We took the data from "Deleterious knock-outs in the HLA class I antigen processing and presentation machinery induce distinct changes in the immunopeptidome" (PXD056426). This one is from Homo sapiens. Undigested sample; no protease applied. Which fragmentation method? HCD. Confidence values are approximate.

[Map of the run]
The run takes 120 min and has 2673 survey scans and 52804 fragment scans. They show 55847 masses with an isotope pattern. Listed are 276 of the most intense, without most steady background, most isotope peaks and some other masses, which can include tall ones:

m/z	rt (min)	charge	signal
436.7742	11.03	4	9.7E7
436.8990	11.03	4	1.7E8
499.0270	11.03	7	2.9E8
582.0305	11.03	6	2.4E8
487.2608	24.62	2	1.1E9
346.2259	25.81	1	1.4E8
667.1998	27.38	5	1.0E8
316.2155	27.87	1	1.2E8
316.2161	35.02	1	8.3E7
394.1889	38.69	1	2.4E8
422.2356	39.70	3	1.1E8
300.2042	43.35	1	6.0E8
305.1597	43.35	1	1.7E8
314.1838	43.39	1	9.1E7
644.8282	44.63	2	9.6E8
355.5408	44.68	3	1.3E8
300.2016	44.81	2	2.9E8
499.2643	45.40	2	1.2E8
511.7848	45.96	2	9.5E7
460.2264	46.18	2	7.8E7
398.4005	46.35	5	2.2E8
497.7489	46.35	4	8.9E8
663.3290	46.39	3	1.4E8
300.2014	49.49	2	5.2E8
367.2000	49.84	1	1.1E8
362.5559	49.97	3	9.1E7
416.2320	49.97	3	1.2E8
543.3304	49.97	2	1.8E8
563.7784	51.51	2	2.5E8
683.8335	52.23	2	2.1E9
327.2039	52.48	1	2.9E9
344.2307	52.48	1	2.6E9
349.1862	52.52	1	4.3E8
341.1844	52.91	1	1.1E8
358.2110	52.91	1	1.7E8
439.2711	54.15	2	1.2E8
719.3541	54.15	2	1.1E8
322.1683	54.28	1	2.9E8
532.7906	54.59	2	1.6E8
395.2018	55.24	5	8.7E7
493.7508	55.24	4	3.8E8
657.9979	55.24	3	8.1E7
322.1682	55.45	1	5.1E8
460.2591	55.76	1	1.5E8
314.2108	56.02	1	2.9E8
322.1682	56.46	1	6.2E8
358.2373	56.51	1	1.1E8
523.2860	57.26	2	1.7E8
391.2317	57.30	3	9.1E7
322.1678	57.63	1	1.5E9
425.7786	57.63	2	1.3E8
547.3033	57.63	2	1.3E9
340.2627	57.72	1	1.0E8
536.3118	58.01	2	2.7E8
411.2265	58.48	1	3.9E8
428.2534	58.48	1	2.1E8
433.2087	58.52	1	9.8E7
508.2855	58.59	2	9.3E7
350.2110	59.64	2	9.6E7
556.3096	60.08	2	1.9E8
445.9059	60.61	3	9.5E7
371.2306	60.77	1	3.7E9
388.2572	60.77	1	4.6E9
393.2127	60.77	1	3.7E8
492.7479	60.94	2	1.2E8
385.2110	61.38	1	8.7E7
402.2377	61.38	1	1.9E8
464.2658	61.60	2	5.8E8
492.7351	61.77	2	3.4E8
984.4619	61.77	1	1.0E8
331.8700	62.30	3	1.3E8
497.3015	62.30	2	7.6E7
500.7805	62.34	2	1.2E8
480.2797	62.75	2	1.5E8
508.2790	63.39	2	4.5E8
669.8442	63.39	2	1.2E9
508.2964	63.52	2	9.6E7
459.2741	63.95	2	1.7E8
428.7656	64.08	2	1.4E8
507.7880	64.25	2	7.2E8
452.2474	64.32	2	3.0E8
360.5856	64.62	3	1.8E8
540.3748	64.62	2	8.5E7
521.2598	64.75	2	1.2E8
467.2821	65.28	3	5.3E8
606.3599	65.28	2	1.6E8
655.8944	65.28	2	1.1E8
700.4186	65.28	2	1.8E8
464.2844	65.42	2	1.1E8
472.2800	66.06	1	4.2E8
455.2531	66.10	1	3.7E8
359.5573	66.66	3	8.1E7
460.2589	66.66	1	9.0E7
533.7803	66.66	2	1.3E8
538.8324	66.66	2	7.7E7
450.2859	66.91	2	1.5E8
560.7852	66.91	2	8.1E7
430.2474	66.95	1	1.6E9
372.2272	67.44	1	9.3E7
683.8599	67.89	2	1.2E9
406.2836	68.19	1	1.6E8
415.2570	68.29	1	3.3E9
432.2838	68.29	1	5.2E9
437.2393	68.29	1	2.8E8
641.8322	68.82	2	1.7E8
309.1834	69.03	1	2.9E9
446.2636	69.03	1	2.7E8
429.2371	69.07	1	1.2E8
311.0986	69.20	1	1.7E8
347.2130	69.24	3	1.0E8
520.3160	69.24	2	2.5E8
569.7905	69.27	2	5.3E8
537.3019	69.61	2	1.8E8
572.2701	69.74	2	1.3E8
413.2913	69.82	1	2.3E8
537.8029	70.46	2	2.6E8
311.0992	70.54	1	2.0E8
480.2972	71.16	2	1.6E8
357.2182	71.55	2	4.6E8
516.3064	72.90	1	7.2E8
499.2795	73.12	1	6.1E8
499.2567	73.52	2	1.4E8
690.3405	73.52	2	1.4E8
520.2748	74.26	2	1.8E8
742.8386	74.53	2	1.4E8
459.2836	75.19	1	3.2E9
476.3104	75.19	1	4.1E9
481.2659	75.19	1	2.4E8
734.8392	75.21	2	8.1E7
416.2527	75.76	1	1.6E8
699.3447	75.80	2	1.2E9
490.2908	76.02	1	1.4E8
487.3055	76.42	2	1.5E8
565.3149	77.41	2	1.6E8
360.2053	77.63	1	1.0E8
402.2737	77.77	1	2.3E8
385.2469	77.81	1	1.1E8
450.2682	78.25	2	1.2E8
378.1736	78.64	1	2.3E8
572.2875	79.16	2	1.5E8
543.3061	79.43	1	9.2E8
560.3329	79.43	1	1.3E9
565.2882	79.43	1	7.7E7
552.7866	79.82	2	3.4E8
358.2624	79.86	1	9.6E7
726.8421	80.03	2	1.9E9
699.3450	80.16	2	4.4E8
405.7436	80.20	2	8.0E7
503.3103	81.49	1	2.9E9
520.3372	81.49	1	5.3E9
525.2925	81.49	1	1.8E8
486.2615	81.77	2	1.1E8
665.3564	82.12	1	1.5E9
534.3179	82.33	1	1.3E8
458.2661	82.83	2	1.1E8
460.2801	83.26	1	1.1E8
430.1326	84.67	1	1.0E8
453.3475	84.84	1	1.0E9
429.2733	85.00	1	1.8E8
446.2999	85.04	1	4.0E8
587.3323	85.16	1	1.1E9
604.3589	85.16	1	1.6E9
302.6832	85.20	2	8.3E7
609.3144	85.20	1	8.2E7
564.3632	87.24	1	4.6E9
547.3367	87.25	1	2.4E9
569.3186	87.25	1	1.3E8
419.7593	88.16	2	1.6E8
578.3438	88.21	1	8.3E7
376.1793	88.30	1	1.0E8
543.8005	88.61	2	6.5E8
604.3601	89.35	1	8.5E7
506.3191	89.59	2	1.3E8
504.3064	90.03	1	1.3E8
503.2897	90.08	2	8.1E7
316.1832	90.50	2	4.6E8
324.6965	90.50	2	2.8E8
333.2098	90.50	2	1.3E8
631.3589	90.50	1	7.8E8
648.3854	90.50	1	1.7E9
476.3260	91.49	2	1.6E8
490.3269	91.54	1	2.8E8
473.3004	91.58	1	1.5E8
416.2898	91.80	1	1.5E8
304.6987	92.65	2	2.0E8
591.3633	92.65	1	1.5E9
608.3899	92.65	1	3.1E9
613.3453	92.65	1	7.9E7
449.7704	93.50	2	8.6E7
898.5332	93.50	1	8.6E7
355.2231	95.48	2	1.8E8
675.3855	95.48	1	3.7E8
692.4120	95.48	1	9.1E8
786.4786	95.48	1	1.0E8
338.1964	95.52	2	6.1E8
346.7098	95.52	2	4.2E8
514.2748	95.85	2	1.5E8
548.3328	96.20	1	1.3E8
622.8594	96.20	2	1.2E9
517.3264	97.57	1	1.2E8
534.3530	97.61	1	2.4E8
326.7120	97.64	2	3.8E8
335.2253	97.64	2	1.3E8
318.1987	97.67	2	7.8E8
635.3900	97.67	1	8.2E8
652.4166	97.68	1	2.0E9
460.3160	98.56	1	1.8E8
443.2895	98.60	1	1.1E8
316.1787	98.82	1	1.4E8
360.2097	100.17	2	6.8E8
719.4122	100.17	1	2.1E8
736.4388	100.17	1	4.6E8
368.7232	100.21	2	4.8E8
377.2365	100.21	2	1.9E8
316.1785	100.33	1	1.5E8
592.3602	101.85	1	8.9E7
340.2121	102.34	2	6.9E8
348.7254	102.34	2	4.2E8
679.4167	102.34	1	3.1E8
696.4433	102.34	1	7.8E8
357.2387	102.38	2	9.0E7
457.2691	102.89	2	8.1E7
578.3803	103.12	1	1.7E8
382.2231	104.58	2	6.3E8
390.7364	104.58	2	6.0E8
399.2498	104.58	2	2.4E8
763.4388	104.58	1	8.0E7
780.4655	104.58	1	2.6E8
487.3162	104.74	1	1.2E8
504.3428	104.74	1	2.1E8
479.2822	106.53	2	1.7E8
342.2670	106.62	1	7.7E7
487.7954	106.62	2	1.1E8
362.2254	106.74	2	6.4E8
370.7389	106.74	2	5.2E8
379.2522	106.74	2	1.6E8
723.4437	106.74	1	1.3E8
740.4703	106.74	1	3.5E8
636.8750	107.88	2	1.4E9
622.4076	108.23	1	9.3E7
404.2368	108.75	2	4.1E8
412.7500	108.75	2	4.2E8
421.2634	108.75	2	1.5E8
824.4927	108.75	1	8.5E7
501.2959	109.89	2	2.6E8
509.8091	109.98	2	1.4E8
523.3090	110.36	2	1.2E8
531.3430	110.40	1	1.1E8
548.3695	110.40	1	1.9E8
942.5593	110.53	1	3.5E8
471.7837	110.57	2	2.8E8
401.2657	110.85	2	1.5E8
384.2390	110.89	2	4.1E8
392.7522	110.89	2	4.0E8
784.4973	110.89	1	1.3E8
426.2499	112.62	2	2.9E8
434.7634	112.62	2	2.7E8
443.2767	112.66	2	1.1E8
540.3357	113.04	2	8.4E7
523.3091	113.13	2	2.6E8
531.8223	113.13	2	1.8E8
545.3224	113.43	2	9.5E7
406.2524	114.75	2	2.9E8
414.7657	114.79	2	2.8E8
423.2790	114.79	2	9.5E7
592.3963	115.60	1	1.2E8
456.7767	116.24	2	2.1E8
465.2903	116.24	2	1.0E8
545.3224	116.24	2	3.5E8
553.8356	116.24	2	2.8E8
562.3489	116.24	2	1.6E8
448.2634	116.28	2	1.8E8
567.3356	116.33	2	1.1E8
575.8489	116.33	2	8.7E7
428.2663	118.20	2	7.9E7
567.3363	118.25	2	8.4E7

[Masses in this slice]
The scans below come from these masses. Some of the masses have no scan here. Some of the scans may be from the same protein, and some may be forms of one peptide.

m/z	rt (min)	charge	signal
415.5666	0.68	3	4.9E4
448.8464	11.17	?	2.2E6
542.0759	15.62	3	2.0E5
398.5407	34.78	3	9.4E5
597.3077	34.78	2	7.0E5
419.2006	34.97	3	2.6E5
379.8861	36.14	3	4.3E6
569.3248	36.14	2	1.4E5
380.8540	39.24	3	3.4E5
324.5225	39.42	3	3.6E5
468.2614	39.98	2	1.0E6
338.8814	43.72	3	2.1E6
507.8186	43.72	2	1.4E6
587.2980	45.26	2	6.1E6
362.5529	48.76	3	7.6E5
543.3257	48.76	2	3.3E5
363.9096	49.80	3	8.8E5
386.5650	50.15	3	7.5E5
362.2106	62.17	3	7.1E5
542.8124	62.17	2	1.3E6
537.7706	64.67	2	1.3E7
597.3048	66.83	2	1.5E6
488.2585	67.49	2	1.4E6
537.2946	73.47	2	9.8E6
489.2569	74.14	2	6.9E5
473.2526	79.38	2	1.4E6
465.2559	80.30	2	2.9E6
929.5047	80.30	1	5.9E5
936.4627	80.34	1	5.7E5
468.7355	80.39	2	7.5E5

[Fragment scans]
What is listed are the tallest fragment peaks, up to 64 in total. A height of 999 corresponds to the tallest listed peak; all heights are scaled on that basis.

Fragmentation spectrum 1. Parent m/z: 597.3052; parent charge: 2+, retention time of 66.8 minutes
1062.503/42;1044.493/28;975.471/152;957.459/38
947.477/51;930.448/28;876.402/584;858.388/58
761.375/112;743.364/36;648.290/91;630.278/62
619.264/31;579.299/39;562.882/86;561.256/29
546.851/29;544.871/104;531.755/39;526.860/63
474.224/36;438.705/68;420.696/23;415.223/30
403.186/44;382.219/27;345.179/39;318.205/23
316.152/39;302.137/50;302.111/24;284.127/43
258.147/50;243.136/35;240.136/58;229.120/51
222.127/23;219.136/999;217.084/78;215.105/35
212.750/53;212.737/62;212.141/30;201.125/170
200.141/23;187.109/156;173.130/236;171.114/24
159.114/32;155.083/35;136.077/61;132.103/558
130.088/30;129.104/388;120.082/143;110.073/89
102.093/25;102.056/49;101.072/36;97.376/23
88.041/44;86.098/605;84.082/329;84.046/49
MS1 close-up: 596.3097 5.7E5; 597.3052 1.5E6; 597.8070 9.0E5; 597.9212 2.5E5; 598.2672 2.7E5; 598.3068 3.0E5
What it could be:
1. KESESSLDVSL, probability 0.99
From: Centrosomal P4.1-associated protein (CPAP, Q9HC77)
Explained peaks: immonium E-H2O = 84.046; immonium K-NH3 = 84.082; immonium L/I = 86.098; immonium D = 88.041; immonium E = 102.056; y1 = 132.103; int. VS-CO = 159.114; int. VS = 187.109; y2-H2O = 201.125; int. DV = 215.105; int. ES = 217.084; y2 = 219.136; int. LD = 229.120; b2-H2O = 240.136; b2 = 258.147; int. DVS-H2O = 284.127; int. DVS = 302.137; int. SLD = 316.152; y3 = 318.205; b3 = 345.179; int. SSLD = 403.186; y4-H2O = 415.223; b8++ = 438.705; b4 = 474.224; b10++ = 531.755; b5 = 561.256; b6-H2O = 630.278; b6 = 648.290; b7-H2O = 743.364; b7 = 761.375; b8-H2O = 858.388; b8 = 876.402; a9 = 947.477; b9-H2O = 957.459; b9 = 975.471; b10-H2O = 1044.493; b10 = 1062.503

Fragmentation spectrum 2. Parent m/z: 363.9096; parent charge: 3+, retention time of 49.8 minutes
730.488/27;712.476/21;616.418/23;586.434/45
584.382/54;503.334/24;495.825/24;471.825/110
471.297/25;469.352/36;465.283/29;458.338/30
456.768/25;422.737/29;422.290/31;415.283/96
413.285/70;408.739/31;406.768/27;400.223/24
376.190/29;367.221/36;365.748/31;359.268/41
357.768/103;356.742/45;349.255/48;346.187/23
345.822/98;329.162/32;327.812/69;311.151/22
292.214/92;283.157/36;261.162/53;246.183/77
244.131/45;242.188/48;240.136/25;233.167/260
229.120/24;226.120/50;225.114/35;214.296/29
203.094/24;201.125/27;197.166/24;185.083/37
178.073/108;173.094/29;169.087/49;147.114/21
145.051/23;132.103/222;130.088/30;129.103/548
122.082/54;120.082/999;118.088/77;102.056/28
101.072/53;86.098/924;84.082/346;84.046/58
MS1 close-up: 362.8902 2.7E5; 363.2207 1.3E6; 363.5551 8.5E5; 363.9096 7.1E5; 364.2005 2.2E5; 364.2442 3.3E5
What it could be:
1. FIDKKVLKV, probability 0.99
From: Glypican-3 (GPC3, P51654)
Explained peaks: immonium K-NH3 = 84.082; immonium L/I = 86.098; y1 = 118.088; immonium F = 120.082; int. ID-CO = 201.125; int. ID = 229.120; a2 = 233.167; int. LK = 242.188; b4-NH3++ = 244.131; y2 = 246.183; b2 = 261.162; y6-NH3++ = 349.255; y6++ = 357.768; y3 = 359.268; b3 = 376.190; y7-NH3++ = 406.768; y7++ = 415.283; y4 = 458.338; int. KKVL = 469.352; int. DKKV = 471.297; y8++ = 471.825; y5 = 586.434

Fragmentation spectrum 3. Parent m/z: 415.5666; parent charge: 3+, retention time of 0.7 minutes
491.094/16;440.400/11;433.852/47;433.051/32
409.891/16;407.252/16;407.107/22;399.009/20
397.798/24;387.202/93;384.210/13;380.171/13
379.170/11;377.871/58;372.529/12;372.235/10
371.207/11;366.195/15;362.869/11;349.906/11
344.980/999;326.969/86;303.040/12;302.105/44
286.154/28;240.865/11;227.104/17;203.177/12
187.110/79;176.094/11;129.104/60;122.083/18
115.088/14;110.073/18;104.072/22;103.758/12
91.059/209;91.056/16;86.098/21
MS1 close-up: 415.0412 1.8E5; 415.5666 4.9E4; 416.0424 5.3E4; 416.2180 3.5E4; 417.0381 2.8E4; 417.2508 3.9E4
What it could be: unknown

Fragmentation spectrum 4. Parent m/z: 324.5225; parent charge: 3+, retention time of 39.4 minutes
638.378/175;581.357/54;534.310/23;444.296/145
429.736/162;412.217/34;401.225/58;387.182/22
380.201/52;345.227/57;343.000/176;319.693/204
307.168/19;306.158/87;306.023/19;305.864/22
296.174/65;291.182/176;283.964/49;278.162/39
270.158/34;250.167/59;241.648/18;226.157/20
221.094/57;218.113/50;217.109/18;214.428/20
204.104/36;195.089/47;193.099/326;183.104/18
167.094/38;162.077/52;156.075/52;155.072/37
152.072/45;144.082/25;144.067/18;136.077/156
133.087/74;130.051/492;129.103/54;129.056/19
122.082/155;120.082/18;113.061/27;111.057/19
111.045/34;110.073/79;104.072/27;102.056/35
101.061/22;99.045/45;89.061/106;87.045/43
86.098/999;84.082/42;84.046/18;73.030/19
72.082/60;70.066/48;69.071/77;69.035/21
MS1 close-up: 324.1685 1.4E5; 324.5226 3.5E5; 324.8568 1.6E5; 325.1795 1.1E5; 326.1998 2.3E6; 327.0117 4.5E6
What it could be:
1. IGYGHVRAV, probability 0.99
From: Ubiquitin carboxyl-terminal hydrolase 9X (USP9X, Q93008) (or a close relative)
Explained peaks: immonium V = 72.082; immonium L/I = 86.098; immonium H = 110.073; immonium Y = 136.077; int. GH-CO = 167.094; int. GY-CO = 193.099; int. GH = 195.089; int. GY = 221.094; y5++ = 291.182; y6++ = 319.693; y3 = 345.227; y7++ = 401.225; y8++ = 429.736; y4 = 444.296; y5 = 581.357; y6 = 638.378

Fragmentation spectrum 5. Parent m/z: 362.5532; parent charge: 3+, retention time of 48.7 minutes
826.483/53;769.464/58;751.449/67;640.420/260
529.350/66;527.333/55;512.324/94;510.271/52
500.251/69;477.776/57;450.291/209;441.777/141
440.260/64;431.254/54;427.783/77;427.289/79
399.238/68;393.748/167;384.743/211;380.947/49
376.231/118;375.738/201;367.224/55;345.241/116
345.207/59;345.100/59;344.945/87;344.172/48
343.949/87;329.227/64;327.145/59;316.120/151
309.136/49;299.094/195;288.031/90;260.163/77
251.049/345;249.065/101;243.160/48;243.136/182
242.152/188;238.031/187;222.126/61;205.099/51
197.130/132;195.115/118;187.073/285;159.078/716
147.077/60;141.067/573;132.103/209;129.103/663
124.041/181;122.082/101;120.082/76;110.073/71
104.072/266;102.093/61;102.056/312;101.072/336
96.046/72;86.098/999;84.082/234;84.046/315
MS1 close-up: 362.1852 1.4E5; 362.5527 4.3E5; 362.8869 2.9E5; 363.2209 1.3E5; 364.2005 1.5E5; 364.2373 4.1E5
What it could be:
1. GEIRELKQL, probability 0.98
From: Coiled-coil domain-containing protein 85B (CCDC85B, Q15834)
Explained peaks: immonium E-H2O = 84.046; immonium K-NH3 = 84.082; immonium L/I = 86.098; immonium Q = 101.072; immonium E = 102.056; y1 = 132.103; a2 = 159.078; b2 = 187.073; y2-H2O = 242.152; y2-NH3 = 243.136; y2-H2O M+1 = 243.160; y2 = 260.163; y6-H2O++ = 384.743; y6++ = 393.748; int. EIR = 399.238; y7-NH3++ = 441.777; y7++ = 450.291; b8++ = 477.776; int. IREL = 512.324; int. RELK = 527.333; y6-NH3 = 769.464; b7 = 826.483

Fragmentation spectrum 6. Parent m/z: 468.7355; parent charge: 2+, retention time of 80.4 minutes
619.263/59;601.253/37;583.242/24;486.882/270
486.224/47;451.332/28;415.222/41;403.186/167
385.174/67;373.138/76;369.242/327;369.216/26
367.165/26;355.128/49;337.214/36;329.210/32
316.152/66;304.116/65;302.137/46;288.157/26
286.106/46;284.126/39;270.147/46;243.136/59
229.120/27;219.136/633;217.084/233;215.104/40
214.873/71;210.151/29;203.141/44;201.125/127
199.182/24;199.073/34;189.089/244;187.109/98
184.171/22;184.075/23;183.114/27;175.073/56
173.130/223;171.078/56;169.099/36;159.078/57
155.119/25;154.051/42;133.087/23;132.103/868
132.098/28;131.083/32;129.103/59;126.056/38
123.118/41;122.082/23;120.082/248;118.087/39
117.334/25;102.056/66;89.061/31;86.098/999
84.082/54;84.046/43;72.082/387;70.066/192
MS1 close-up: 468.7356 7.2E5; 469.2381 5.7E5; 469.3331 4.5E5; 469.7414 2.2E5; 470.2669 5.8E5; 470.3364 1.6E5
Relative to scan 1, this peptide measures about 257.14 Da lighter. Recurring here: scan 1's y1 and y2. Moved by the same mass: scan 1's b4 to 217.084 (b2 here), b5 to 304.116 (b3 here), b8 to 619.263 (b6 here).
What it could be:
1. SESSLDVSL, probability 0.99
From: Centrosomal P4.1-associated protein (CPAP, Q9HC77)
Explained peaks: immonium V = 72.082; immonium E-H2O = 84.046; immonium L/I = 86.098; immonium E = 102.056; y1 = 132.103; int. VS-H2O = 169.099; int. SS = 175.073; int. VS = 187.109; a2 = 189.089; b2-H2O = 199.073; y2-H2O = 201.125; int. DV = 215.104; b2 = 217.084; y2 = 219.136; int. LD = 229.120; int. SSL-H2O = 270.147; int. DVS-H2O = 284.126; b3-H2O = 286.106; int. SSL = 288.157; int. DVS = 302.137; b3 = 304.116; int. SLD = 316.152; b4-H2O = 373.138; int. SSLD = 403.186; y4-H2O = 415.222; b5-H2O = 486.224; b6-H2O = 601.253; b6 = 619.263

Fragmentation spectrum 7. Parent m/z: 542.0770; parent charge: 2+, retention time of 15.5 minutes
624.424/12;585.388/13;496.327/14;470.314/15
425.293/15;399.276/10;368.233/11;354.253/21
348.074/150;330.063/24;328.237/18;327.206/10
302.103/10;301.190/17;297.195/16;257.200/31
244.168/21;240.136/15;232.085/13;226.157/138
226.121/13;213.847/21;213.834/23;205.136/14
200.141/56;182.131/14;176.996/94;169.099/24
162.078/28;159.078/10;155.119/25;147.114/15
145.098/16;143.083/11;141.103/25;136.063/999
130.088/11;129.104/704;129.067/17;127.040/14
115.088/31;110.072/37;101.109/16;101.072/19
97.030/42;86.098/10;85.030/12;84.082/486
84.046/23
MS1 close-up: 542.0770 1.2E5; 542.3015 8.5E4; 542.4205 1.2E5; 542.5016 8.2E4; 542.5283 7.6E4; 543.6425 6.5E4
What it could be: no confident match

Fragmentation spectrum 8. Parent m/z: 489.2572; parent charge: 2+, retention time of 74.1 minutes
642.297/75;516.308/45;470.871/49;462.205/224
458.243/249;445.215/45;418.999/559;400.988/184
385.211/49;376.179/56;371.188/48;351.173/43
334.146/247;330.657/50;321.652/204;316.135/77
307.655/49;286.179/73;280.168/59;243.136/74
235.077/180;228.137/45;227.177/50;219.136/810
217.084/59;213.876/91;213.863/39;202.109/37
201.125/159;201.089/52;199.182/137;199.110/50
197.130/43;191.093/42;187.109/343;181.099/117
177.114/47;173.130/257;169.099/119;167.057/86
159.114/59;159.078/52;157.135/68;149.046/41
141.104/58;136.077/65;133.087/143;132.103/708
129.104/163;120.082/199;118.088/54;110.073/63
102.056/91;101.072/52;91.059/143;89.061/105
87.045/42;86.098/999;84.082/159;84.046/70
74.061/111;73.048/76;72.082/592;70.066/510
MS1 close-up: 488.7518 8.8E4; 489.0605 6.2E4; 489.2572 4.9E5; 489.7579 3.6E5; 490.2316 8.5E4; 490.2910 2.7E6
What it could be:
1. M[Oxidation]SVQPTVSL, probability 0.99
From: Nucleophosmin (NPM1, P06748)
Explained peaks: immonium P = 70.066; immonium V = 72.082; immonium T = 74.061; immonium Q-NH3 = 84.046; immonium L/I = 86.098; immonium Q = 101.072; y1 = 132.103; int. SV-CO = 159.114; int. SV-H2O = 169.099; int. PT-H2O = 181.099; int. SV = 187.109; int. PT = 199.110; y2-H2O = 201.125; y2 = 219.136; int. VQ = 228.137; b2 = 235.077; b3-H2O = 316.135; b3 = 334.146; int. PTVS = 385.211; b4 = 462.205; y5 = 516.308; b6-H2O = 642.297

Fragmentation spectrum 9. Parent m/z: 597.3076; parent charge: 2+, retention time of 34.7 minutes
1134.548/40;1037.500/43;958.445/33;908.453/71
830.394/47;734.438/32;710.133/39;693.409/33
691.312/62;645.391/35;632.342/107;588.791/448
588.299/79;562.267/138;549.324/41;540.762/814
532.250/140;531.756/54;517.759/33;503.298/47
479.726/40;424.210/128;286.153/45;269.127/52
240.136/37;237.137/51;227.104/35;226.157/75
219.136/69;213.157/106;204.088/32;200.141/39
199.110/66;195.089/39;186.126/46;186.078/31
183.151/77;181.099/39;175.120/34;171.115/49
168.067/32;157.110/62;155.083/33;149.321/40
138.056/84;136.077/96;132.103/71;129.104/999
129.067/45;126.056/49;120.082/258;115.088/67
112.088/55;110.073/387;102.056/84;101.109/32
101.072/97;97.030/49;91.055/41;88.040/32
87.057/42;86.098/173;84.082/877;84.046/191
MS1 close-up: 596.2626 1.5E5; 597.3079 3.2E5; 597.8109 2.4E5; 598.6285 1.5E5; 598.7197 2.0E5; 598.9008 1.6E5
What it could be:
1. REFEERQSL, probability 0.99
From: U3 small nucleolar RNA-associated protein 14 homolog C (UTP14C, Q5TAP6)
Explained peaks: immonium E-H2O = 84.046; immonium L/I = 86.098; immonium Q = 101.072; immonium E = 102.056; immonium R-NH3 = 112.088; immonium F = 120.082; y1 = 132.103; y2 = 219.136; b2-NH3 = 269.127; b2 = 286.153; b6++ = 424.210; b7-NH3++ = 479.726; y4 = 503.298; b8++ = 531.756; b4 = 562.267; prec-H2O++ = 588.299; prec-NH3++ = 588.791; y5 = 632.342; b5 = 691.312; b6-NH3 = 830.394; y7 = 908.453; b7-NH3 = 958.445; y8 = 1037.500

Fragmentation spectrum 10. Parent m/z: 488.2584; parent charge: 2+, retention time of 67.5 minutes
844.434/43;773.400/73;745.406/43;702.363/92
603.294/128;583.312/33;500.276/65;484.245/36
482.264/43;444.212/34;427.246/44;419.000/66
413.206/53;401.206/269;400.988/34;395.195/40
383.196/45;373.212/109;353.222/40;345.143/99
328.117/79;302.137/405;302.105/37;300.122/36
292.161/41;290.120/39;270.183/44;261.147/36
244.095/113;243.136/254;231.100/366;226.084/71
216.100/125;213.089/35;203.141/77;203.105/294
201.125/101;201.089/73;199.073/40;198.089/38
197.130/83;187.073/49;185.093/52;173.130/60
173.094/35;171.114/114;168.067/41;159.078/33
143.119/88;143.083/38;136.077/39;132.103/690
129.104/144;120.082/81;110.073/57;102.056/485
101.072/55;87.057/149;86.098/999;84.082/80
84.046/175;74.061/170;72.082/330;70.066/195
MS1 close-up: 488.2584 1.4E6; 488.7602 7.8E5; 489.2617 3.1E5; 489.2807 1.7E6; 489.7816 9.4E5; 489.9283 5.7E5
What it could be:
1. TEAVVTNEL, probability 0.99
From: Solute carrier family 53 member 1 (XPR1, Q9UBH6)
Explained peaks: immonium V = 72.082; a1 = 74.061; immonium E-H2O = 84.046; immonium L/I = 86.098; immonium N = 87.057; immonium E = 102.056; y1 = 132.103; int. AV-CO = 143.119; int. AV = 171.114; int. EA-CO = 173.094; int. VT-CO = 173.130; int. TN-H2O = 198.089; int. EA = 201.089; int. VT = 201.125; a2 = 203.105; b2-H2O = 213.089; int. TN = 216.100; int. NE-H2O = 226.084; b2 = 231.100; y2-H2O = 243.136; int. NE = 244.095; y2 = 261.147; int. AVV = 270.183; b3 = 302.137; int. TNE = 345.143; a4 = 373.212; b4-H2O = 383.196; b4 = 401.206; int. VTNE = 444.212; b5-H2O = 482.264; b5 = 500.276; b6-H2O = 583.312

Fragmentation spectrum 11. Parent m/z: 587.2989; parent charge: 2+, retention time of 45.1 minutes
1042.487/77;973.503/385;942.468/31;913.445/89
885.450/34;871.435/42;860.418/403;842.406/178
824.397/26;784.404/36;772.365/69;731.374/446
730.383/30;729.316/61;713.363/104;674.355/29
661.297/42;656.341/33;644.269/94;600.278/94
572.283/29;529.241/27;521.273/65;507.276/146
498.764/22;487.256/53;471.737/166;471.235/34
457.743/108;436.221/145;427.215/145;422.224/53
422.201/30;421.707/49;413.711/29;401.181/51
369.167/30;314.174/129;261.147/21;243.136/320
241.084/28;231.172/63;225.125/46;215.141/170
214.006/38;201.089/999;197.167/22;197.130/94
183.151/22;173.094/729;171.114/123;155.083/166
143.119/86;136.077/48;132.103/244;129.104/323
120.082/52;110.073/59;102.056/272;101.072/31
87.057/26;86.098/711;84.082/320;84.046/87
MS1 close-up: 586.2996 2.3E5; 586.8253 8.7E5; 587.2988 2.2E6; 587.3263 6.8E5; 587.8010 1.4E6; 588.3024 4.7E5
What it could be:
1. AELEGRQEEL, probability 0.99
From: Coiled-coil domain-containing protein 85B (CCDC85B, Q15834)
Explained peaks: immonium E-H2O = 84.046; immonium L/I = 86.098; immonium Q = 101.072; immonium E = 102.056; y1 = 132.103; a2 = 173.094; b2 = 201.089; y2-H2O = 243.136; y2 = 261.147; b3 = 314.174; y7-H2O++ = 421.707; y7-NH3++ = 422.201; int. EGRQ = 471.235; y8++ = 487.256; b6 = 656.341; y5 = 674.355; y6-H2O = 713.363; y6 = 731.374; b7 = 784.404; y7-H2O = 842.406; y7 = 860.418; a8 = 885.450; b8 = 913.445; y8 = 973.503; b9 = 1042.487

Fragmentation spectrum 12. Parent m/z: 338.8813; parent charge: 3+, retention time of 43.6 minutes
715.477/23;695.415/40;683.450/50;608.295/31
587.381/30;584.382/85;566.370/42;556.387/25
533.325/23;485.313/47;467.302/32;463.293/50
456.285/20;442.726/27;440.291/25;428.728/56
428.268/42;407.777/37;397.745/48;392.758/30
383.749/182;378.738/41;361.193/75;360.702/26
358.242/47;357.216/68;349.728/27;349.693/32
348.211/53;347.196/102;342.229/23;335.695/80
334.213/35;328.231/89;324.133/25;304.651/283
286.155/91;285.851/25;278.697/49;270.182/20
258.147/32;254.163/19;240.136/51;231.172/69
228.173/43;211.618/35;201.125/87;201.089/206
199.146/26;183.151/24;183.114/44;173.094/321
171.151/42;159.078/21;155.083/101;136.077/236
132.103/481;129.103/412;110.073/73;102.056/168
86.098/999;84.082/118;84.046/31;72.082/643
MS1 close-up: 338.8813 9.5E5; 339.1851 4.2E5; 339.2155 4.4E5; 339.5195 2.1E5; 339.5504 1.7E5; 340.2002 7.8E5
What it could be:
1. AEVKEKVVL, probability 0.99
From: Periplakin (PPL, O60437)
Explained peaks: immonium V = 72.082; immonium E-H2O = 84.046; immonium K-NH3 = 84.082; immonium L/I = 86.098; immonium E = 102.056; y1 = 132.103; int. VV-CO = 171.151; a2 = 173.094; int. VV = 199.146; b2 = 201.089; int. VK = 228.173; y2 = 231.172; int. KE-H2O = 240.136; int. KE = 258.147; y6-NH3++ = 349.728; int. EVK = 357.216; y6++ = 358.242; y7++ = 407.777; int. EKVV = 456.285; y8-H2O++ = 463.293; int. VKEK = 485.313; y5 = 587.381; y6 = 715.477

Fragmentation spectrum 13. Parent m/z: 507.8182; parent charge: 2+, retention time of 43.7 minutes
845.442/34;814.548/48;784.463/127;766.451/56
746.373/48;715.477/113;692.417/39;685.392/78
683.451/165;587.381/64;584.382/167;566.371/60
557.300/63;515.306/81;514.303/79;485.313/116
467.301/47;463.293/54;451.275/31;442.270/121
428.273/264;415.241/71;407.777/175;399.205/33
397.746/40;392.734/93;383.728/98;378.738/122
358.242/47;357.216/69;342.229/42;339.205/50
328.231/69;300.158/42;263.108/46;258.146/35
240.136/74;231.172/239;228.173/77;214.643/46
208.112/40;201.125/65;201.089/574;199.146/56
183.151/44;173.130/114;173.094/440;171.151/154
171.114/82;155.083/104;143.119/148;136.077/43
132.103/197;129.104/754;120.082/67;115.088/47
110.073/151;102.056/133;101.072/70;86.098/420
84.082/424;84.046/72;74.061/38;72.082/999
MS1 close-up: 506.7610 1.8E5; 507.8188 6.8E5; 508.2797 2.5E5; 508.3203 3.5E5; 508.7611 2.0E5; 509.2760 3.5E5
The same neutral mass as scan 12, in a different charge state and at about the same time. Shared peaks include that scan's b2, y1, y2, y5, y6, y6++ and y7++.
What it could be:
1. AEVKEKVVL, probability 0.99
From: Periplakin (PPL, O60437)
Explained peaks: immonium V = 72.082; immonium E-H2O = 84.046; immonium K-NH3 = 84.082; immonium L/I = 86.098; immonium E = 102.056; y1 = 132.103; int. VV-CO = 171.151; a2 = 173.094; int. VV = 199.146; b2 = 201.089; int. VK = 228.173; y2 = 231.172; int. KE-H2O = 240.136; int. KE = 258.146; b3 = 300.158; int. EVK-H2O = 339.205; int. EVK = 357.216; y6++ = 358.242; b7-H2O++ = 383.728; b7++ = 392.734; y7++ = 407.777; b8++ = 442.270; y8-H2O++ = 463.293; int. VKEK = 485.313; b5 = 557.300; y5 = 587.381; b6 = 685.392; y6 = 715.477; b7-H2O = 766.451; b7 = 784.463; y7 = 814.548

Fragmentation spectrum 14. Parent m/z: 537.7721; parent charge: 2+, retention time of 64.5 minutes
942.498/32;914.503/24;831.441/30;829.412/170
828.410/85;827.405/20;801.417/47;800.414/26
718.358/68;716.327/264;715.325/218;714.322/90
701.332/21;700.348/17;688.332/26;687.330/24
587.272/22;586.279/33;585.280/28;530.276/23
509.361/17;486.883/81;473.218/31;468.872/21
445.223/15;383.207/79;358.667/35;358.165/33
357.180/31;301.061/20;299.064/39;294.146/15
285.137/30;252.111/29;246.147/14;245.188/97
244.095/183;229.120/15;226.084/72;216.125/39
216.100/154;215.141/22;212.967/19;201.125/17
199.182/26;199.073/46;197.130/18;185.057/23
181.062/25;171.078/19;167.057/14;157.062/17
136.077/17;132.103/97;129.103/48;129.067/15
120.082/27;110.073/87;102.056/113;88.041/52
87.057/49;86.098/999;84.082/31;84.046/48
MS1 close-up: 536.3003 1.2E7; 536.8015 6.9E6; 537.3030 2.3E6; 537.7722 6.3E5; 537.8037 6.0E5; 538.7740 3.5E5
What it could be:
1. NEISTFHNL, probability 0.99
From: Glypican-3 (GPC3, P51654)
Explained peaks: immonium E-H2O = 84.046; immonium L/I = 86.098; a1 = 87.057; immonium E = 102.056; immonium H = 110.073; immonium F = 120.082; y1 = 132.103; int. IS = 201.125; a2 = 216.100; b2-H2O = 226.084; y2-NH3 = 229.120; b2 = 244.095; y2 = 246.147; int. HN = 252.111; int. FH = 285.137; b3 = 357.180; y3 = 383.207; int. STFH = 473.218; y4 = 530.276; y6-H2O = 700.348; y6-NH3 = 701.332; y6 = 718.358; y7 = 831.441

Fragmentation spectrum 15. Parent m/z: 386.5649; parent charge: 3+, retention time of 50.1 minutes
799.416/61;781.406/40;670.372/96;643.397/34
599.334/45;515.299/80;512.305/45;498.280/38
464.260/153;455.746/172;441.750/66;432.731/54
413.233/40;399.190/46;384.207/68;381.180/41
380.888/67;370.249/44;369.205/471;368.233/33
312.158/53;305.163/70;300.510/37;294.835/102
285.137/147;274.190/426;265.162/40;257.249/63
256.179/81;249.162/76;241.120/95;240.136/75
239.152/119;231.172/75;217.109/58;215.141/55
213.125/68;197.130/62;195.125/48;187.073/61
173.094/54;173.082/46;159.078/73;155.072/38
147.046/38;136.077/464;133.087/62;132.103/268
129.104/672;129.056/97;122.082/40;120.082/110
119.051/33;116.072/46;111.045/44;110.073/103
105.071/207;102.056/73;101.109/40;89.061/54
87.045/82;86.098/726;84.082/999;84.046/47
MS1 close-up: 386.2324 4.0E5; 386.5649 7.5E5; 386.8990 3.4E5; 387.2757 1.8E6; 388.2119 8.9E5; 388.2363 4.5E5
What it could be:
1. KEASVKFHVL, probability 0.99
From: Chromodomain-helicase-DNA-binding protein 4 (CHD4, Q14839)
Explained peaks: immonium E-H2O = 84.046; immonium K-NH3 = 84.082; immonium L/I = 86.098; a1 = 101.109; immonium E = 102.056; immonium H = 110.073; immonium F = 120.082; y1 = 132.103; y2 = 231.172; b2-H2O = 240.136; b2-NH3 = 241.120; b3-NH3 = 312.158; y3 = 368.233; prec-NH3+++ = 380.888; int. FHV = 384.207; b4-NH3 = 399.190; int. KFH = 413.233; b8-NH3++ = 455.746; b8++ = 464.260; int. VKFH = 512.305

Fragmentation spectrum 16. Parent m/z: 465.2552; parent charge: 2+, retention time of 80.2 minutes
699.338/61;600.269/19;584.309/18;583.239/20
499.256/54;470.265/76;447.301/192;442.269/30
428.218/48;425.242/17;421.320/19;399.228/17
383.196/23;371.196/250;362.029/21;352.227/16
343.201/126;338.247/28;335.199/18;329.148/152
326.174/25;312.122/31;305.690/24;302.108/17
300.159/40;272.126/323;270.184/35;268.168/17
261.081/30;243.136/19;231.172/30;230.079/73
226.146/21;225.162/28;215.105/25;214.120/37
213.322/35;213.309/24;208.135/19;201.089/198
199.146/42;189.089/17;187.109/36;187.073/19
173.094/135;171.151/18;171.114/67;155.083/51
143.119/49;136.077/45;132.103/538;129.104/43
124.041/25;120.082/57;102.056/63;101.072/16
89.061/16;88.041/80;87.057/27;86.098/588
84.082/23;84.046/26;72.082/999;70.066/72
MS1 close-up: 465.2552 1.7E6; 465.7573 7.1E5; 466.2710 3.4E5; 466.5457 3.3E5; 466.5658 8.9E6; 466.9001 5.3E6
What it could be:
1. AEAVVNDVL, probability 0.99
From: GSK3B-interacting protein (GSKIP, Q9P0R6)
Explained peaks: immonium V = 72.082; immonium E-H2O = 84.046; immonium L/I = 86.098; immonium N = 87.057; immonium D = 88.041; immonium E = 102.056; y1 = 132.103; int. AV-CO = 143.119; int. AV = 171.114; int. VV-CO = 171.151; a2 = 173.094; int. DV-CO = 187.109; int. VV = 199.146; b2 = 201.089; int. VN = 214.120; int. DV = 215.105; int. ND = 230.079; y2 = 231.172; int. AVV = 270.184; b3 = 272.126; int. EAV = 300.159; int. VND = 329.148; a4 = 343.201; b4 = 371.196; int. EAVV = 399.228; int. VVND = 428.218; a5 = 442.269; b5 = 470.265; b6 = 584.309; b7 = 699.338

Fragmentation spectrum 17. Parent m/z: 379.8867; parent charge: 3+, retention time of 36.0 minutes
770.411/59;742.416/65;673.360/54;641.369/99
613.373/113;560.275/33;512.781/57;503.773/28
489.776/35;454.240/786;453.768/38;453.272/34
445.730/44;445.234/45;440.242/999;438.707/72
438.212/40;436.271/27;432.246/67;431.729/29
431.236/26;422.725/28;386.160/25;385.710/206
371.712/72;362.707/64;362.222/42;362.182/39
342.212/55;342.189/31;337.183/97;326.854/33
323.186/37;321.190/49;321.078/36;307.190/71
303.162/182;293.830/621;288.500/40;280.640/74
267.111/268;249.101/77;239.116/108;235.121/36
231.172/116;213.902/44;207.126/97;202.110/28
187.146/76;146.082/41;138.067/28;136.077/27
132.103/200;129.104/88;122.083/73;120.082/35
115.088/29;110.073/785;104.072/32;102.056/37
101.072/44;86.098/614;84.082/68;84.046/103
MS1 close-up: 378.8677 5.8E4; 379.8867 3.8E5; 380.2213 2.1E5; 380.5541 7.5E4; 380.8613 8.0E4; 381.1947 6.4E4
What it could be:
1. HEHRLPHVL, probability 0.99
From: Cleavage and polyadenylation specificity factor subunit 5 (NUDT21, O43809)
Explained peaks: immonium E-H2O = 84.046; immonium L/I = 86.098; immonium E = 102.056; immonium H = 110.073; y1 = 132.103; int. PH-CO = 207.126; y2 = 231.172; int. PH = 235.121; a2 = 239.116; b2-H2O = 249.101; b2 = 267.111; b4++ = 280.640; b5++ = 337.183; b6++ = 385.710; b3-H2O = 386.160; y7++ = 436.271; b7-H2O++ = 445.234; b7-NH3++ = 445.730; b7++ = 454.240; b8++ = 503.773; b4 = 560.275; b5 = 673.360; a6 = 742.416; b6 = 770.411

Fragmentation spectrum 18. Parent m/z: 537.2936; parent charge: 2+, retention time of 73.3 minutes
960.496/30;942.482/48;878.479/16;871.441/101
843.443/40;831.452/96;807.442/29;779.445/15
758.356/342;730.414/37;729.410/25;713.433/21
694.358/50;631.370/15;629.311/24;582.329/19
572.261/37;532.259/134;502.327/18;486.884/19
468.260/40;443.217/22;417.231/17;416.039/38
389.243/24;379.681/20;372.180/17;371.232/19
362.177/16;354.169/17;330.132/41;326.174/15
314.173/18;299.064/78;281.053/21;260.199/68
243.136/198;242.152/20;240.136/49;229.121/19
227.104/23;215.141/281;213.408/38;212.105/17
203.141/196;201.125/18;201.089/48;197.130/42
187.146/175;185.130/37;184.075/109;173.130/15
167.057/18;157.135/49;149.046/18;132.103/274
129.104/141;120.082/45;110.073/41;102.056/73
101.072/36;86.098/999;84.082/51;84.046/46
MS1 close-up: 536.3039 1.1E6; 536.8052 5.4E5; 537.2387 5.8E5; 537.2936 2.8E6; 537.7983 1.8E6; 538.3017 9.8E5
What it could be:
1. LEAEELEKL, probability 0.98
From: Targeting protein for Xklp2 (TPX2, Q9ULW0)
Explained peaks: immonium E-H2O = 84.046; immonium K-NH3 = 84.082; immonium L/I = 86.098; immonium E = 102.056; y1 = 132.103; int. EA = 201.089; a2 = 215.141; b2 = 243.136; y2 = 260.199; b3 = 314.173; int. EAE = 330.132; int. EEL-H2O = 354.169; y3-H2O = 371.232; int. EEL = 372.180; y3 = 389.243; b4 = 443.217; y4 = 502.327; b5 = 572.261; y5 = 631.370; y7 = 831.452; b8 = 942.482; y8 = 960.496

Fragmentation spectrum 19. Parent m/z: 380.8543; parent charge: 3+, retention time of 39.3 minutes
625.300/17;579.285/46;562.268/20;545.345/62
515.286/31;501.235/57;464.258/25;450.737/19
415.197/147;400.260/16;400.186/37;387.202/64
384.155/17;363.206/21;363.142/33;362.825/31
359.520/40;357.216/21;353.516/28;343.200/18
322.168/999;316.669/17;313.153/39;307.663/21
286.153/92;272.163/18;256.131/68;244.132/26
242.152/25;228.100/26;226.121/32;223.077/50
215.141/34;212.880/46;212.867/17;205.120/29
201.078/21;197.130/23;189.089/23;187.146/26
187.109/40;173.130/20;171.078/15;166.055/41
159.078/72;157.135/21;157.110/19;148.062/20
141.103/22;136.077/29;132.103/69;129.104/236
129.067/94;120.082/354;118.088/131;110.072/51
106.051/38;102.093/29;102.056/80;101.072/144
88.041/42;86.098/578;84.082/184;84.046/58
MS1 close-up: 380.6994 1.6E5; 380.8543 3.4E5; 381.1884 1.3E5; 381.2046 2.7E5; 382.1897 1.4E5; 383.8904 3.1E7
What it could be:
1. REEFDKIGM[Oxidation], probability 0.99
From: Cleavage and polyadenylation specificity factor subunit 5 (NUDT21, O43809)
Explained peaks: immonium E-H2O = 84.046; immonium K-NH3 = 84.082; immonium L/I = 86.098; immonium D = 88.041; immonium E = 102.056; immonium F = 120.082; y2-CH4SO = 159.078; y1 = 166.055; y2 = 223.077; y3-CH4SO = 272.163; b2 = 286.153; int. DKI = 357.216; prec-CH4SO+++ = 359.520; a3 = 387.202; y4-CH4SO = 400.260; b3 = 415.197; b7-H2O++ = 450.737; y4 = 464.258; y5-CH4SO = 515.286; b4 = 562.268; y5 = 579.285

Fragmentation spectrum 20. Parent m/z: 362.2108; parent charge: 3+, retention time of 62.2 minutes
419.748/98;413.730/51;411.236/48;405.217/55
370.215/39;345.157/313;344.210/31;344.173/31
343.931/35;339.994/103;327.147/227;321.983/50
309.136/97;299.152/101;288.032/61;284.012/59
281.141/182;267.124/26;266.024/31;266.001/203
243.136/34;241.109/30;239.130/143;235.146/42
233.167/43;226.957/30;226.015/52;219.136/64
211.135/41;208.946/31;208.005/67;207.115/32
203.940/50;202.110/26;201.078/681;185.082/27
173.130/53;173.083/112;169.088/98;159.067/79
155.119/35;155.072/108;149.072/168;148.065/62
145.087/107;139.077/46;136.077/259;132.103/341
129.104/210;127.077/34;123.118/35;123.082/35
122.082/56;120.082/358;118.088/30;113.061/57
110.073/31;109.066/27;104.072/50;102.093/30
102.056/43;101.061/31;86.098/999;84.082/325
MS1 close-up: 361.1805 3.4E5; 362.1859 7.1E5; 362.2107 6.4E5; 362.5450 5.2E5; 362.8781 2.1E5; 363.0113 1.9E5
What it could be:
1. KEFKAYVSL, probability 0.90
From: Chromodomain-helicase-DNA-binding protein 4 (CHD4, Q14839) (or a close relative)
Explained peaks: immonium K-NH3 = 84.082; immonium L/I = 86.098; immonium E = 102.056; immonium F = 120.082; y1 = 132.103; immonium Y = 136.077; y2 = 219.136; b2-NH3 = 241.109; b3 = 405.217

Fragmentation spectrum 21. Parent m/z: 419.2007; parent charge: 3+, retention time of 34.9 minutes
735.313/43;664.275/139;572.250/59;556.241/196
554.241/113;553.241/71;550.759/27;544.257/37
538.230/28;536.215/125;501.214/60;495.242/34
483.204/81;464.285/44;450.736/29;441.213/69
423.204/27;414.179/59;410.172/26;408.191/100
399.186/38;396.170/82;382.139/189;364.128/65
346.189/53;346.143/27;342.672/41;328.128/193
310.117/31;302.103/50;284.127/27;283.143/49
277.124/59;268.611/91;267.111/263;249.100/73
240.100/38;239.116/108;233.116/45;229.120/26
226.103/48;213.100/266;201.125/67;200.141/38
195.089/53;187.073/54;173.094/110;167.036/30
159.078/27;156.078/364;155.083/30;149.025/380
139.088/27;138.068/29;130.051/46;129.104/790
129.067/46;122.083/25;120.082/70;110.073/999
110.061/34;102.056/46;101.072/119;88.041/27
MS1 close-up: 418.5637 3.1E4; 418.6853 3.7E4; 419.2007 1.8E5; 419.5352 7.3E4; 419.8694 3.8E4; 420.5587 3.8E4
What it could be:
1. HEFSAKDIDGH, probability 0.99
From: Phospholipid hydroperoxide glutathione peroxidase GPX4 (GPX4, P36969)
Explained peaks: immonium D = 88.041; immonium E = 102.056; immonium H = 110.073; immonium F = 120.082; y1-H2O = 138.068; y1 = 156.078; int. SA = 159.078; y2-H2O = 195.089; int. AK = 200.141; int. DI-CO = 201.125; y2 = 213.100; int. DI = 229.120; a2 = 239.116; b2-H2O = 249.100; b2 = 267.111; int. EF = 277.124; y3-H2O = 310.117; y3 = 328.128; y6++ = 342.672; b3-H2O = 396.170; b7-H2O++ = 399.186; b7++ = 408.191; b3 = 414.179; y4-H2O = 423.204; y4 = 441.213; b4-H2O = 483.204; y9++ = 495.242; b4 = 501.214; y5-H2O = 538.230; a5 = 544.257; b10++ = 550.759; b5-H2O = 554.241; y5 = 556.241; b5 = 572.250

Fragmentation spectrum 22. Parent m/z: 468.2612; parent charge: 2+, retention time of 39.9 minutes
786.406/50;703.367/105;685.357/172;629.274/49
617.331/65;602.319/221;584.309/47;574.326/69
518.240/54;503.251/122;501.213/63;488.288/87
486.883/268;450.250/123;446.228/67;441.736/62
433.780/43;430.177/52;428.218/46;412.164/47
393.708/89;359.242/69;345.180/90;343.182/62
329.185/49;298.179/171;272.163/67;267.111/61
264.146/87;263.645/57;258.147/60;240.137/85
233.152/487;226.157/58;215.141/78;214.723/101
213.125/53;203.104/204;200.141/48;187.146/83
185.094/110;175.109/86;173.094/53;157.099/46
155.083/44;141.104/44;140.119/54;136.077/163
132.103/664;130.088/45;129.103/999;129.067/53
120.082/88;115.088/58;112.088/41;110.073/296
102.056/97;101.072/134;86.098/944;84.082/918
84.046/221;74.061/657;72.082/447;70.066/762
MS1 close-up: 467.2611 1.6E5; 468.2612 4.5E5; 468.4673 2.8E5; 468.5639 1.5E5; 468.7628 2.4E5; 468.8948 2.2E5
What it could be:
1. KESTGVTTL, probability 0.99
From: Solute carrier family 53 member 1 (XPR1, Q9UBH6)
Explained peaks: immonium V = 72.082; immonium T = 74.061; immonium E-H2O = 84.046; immonium K-NH3 = 84.082; immonium L/I = 86.098; immonium E = 102.056; y1 = 132.103; y2-H2O = 215.141; y2 = 233.152; b2-H2O = 240.137; b2 = 258.147; b7-H2O++ = 343.182; b3 = 345.180; b8-H2O++ = 393.708; b4-H2O = 428.218; b4 = 446.228; b5 = 503.251; a6 = 574.326; b6-H2O = 584.309; b6 = 602.319; b7-H2O = 685.357; b7 = 703.367; b8-H2O = 786.406

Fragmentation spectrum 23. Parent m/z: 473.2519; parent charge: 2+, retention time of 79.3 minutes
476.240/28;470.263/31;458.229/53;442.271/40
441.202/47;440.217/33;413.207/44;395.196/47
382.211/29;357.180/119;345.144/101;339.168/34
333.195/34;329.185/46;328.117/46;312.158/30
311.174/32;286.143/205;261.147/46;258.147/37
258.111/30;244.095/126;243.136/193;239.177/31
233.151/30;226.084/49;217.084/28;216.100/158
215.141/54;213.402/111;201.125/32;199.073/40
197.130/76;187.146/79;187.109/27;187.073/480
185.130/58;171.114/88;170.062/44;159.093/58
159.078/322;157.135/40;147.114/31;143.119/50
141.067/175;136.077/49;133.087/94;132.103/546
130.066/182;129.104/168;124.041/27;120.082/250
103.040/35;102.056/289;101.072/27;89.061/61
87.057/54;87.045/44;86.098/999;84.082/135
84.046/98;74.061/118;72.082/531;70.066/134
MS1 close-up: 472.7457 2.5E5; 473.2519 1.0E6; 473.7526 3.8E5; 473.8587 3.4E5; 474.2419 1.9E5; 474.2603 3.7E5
What it could be:
1. GEVALTNEL, probability 0.99
From: Coiled-coil domain-containing protein 110 (CCDC110, Q8TBZ0)
Explained peaks: immonium V = 72.082; immonium T = 74.061; immonium E-H2O = 84.046; immonium L/I = 86.098; immonium N = 87.057; immonium E = 102.056; y1 = 132.103; int. VA-CO = 143.119; int. AL-CO = 157.135; a2 = 159.078; int. VA = 171.114; int. AL = 185.130; b2 = 187.073; int. LT-CO = 187.146; int. LT-H2O = 197.130; int. LT = 215.141; int. TN = 216.100; int. NE-H2O = 226.084; y2-H2O = 243.136; int. NE = 244.095; a3 = 258.147; y2 = 261.147; b3 = 286.143; a4 = 329.185; b4-H2O = 339.168; int. TNE = 345.144; b4 = 357.180; a5 = 442.271; y4-H2O = 458.229; b5 = 470.263; y4 = 476.240

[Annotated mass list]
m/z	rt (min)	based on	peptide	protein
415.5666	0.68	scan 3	no label	-
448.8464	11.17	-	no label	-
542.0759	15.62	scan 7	no label	-
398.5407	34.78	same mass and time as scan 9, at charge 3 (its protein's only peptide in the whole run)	REFEERQSL	UTP14C (rests on one peptide)
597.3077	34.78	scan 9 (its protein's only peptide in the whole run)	REFEERQSL	UTP14C (rests on one peptide)
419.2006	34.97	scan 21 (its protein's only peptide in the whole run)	HEFSAKDIDGH	GPX4 (rests on one peptide)
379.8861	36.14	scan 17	HEHRLPHVL	NUDT21
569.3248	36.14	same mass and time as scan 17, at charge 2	HEHRLPHVL	NUDT21
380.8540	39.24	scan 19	REEFDKIGM[Oxidation]	NUDT21
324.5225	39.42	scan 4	IGYGHVRAV	USP9X (or a close relative)
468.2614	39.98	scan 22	KESTGVTTL	XPR1
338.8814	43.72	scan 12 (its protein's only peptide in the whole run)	AEVKEKVVL	PPL (rests on one peptide)
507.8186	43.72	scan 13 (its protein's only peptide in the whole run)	AEVKEKVVL	PPL (rests on one peptide)
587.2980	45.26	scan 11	AELEGRQEEL	CCDC85B
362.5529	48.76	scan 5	GEIRELKQL	CCDC85B
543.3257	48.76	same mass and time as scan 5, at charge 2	GEIRELKQL	CCDC85B
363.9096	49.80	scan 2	FIDKKVLKV	GPC3
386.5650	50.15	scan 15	KEASVKFHVL	CHD4
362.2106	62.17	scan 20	KEFKAYVSL	CHD4 (or a close relative)
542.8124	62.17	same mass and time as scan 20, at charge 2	KEFKAYVSL	CHD4 (or a close relative)
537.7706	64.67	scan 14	NEISTFHNL	GPC3
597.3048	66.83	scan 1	KESESSLDVSL	CPAP
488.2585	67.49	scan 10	TEAVVTNEL	XPR1
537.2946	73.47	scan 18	LEAEELEKL	TPX2
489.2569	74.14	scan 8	M[Oxidation]SVQPTVSL	NPM1
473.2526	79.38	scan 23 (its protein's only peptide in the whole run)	GEVALTNEL	CCDC110 (rests on one peptide)
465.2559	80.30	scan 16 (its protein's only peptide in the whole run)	AEAVVNDVL	GSKIP (rests on one peptide)
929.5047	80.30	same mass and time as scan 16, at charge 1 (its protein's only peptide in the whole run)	AEAVVNDVL	GSKIP (rests on one peptide)
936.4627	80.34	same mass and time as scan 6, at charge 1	SESSLDVSL	CPAP
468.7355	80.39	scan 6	SESSLDVSL	CPAP

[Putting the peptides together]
- Scans 1 and 6: 2 peptides of Centrosomal P4.1-associated protein (CPAP, Q9HC77). These scans cover residues 547-557 of its 1338 residues.
- Scans 2 and 14: 2 peptides of Glypican-3 (GPC3, P51654). These scans cover residues 367-375 and 547-555 of its 580 residues.
- Scans 5 and 11: 2 peptides of Coiled-coil domain-containing protein 85B (CCDC85B, Q15834). These scans cover residues 58-66 and 121-130 of its 202 residues.
- Scans 10 and 22: 2 peptides of Solute carrier family 53 member 1 (XPR1, Q9UBH6). These scans cover residues 99-107 and 198-206 of its 696 residues.
- Scans 15 and 20: 2 peptides of Chromodomain-helicase-DNA-binding protein 4 (CHD4, Q14839). These scans cover residues 839-848 and 1454-1462 of its 1912 residues. 1 of the peptides could also come from a close relative.
- Scans 17 and 19: 2 peptides of Cleavage and polyadenylation specificity factor subunit 5 (NUDT21, O43809). These scans cover residues 68-76 and 87-95 of its 227 residues.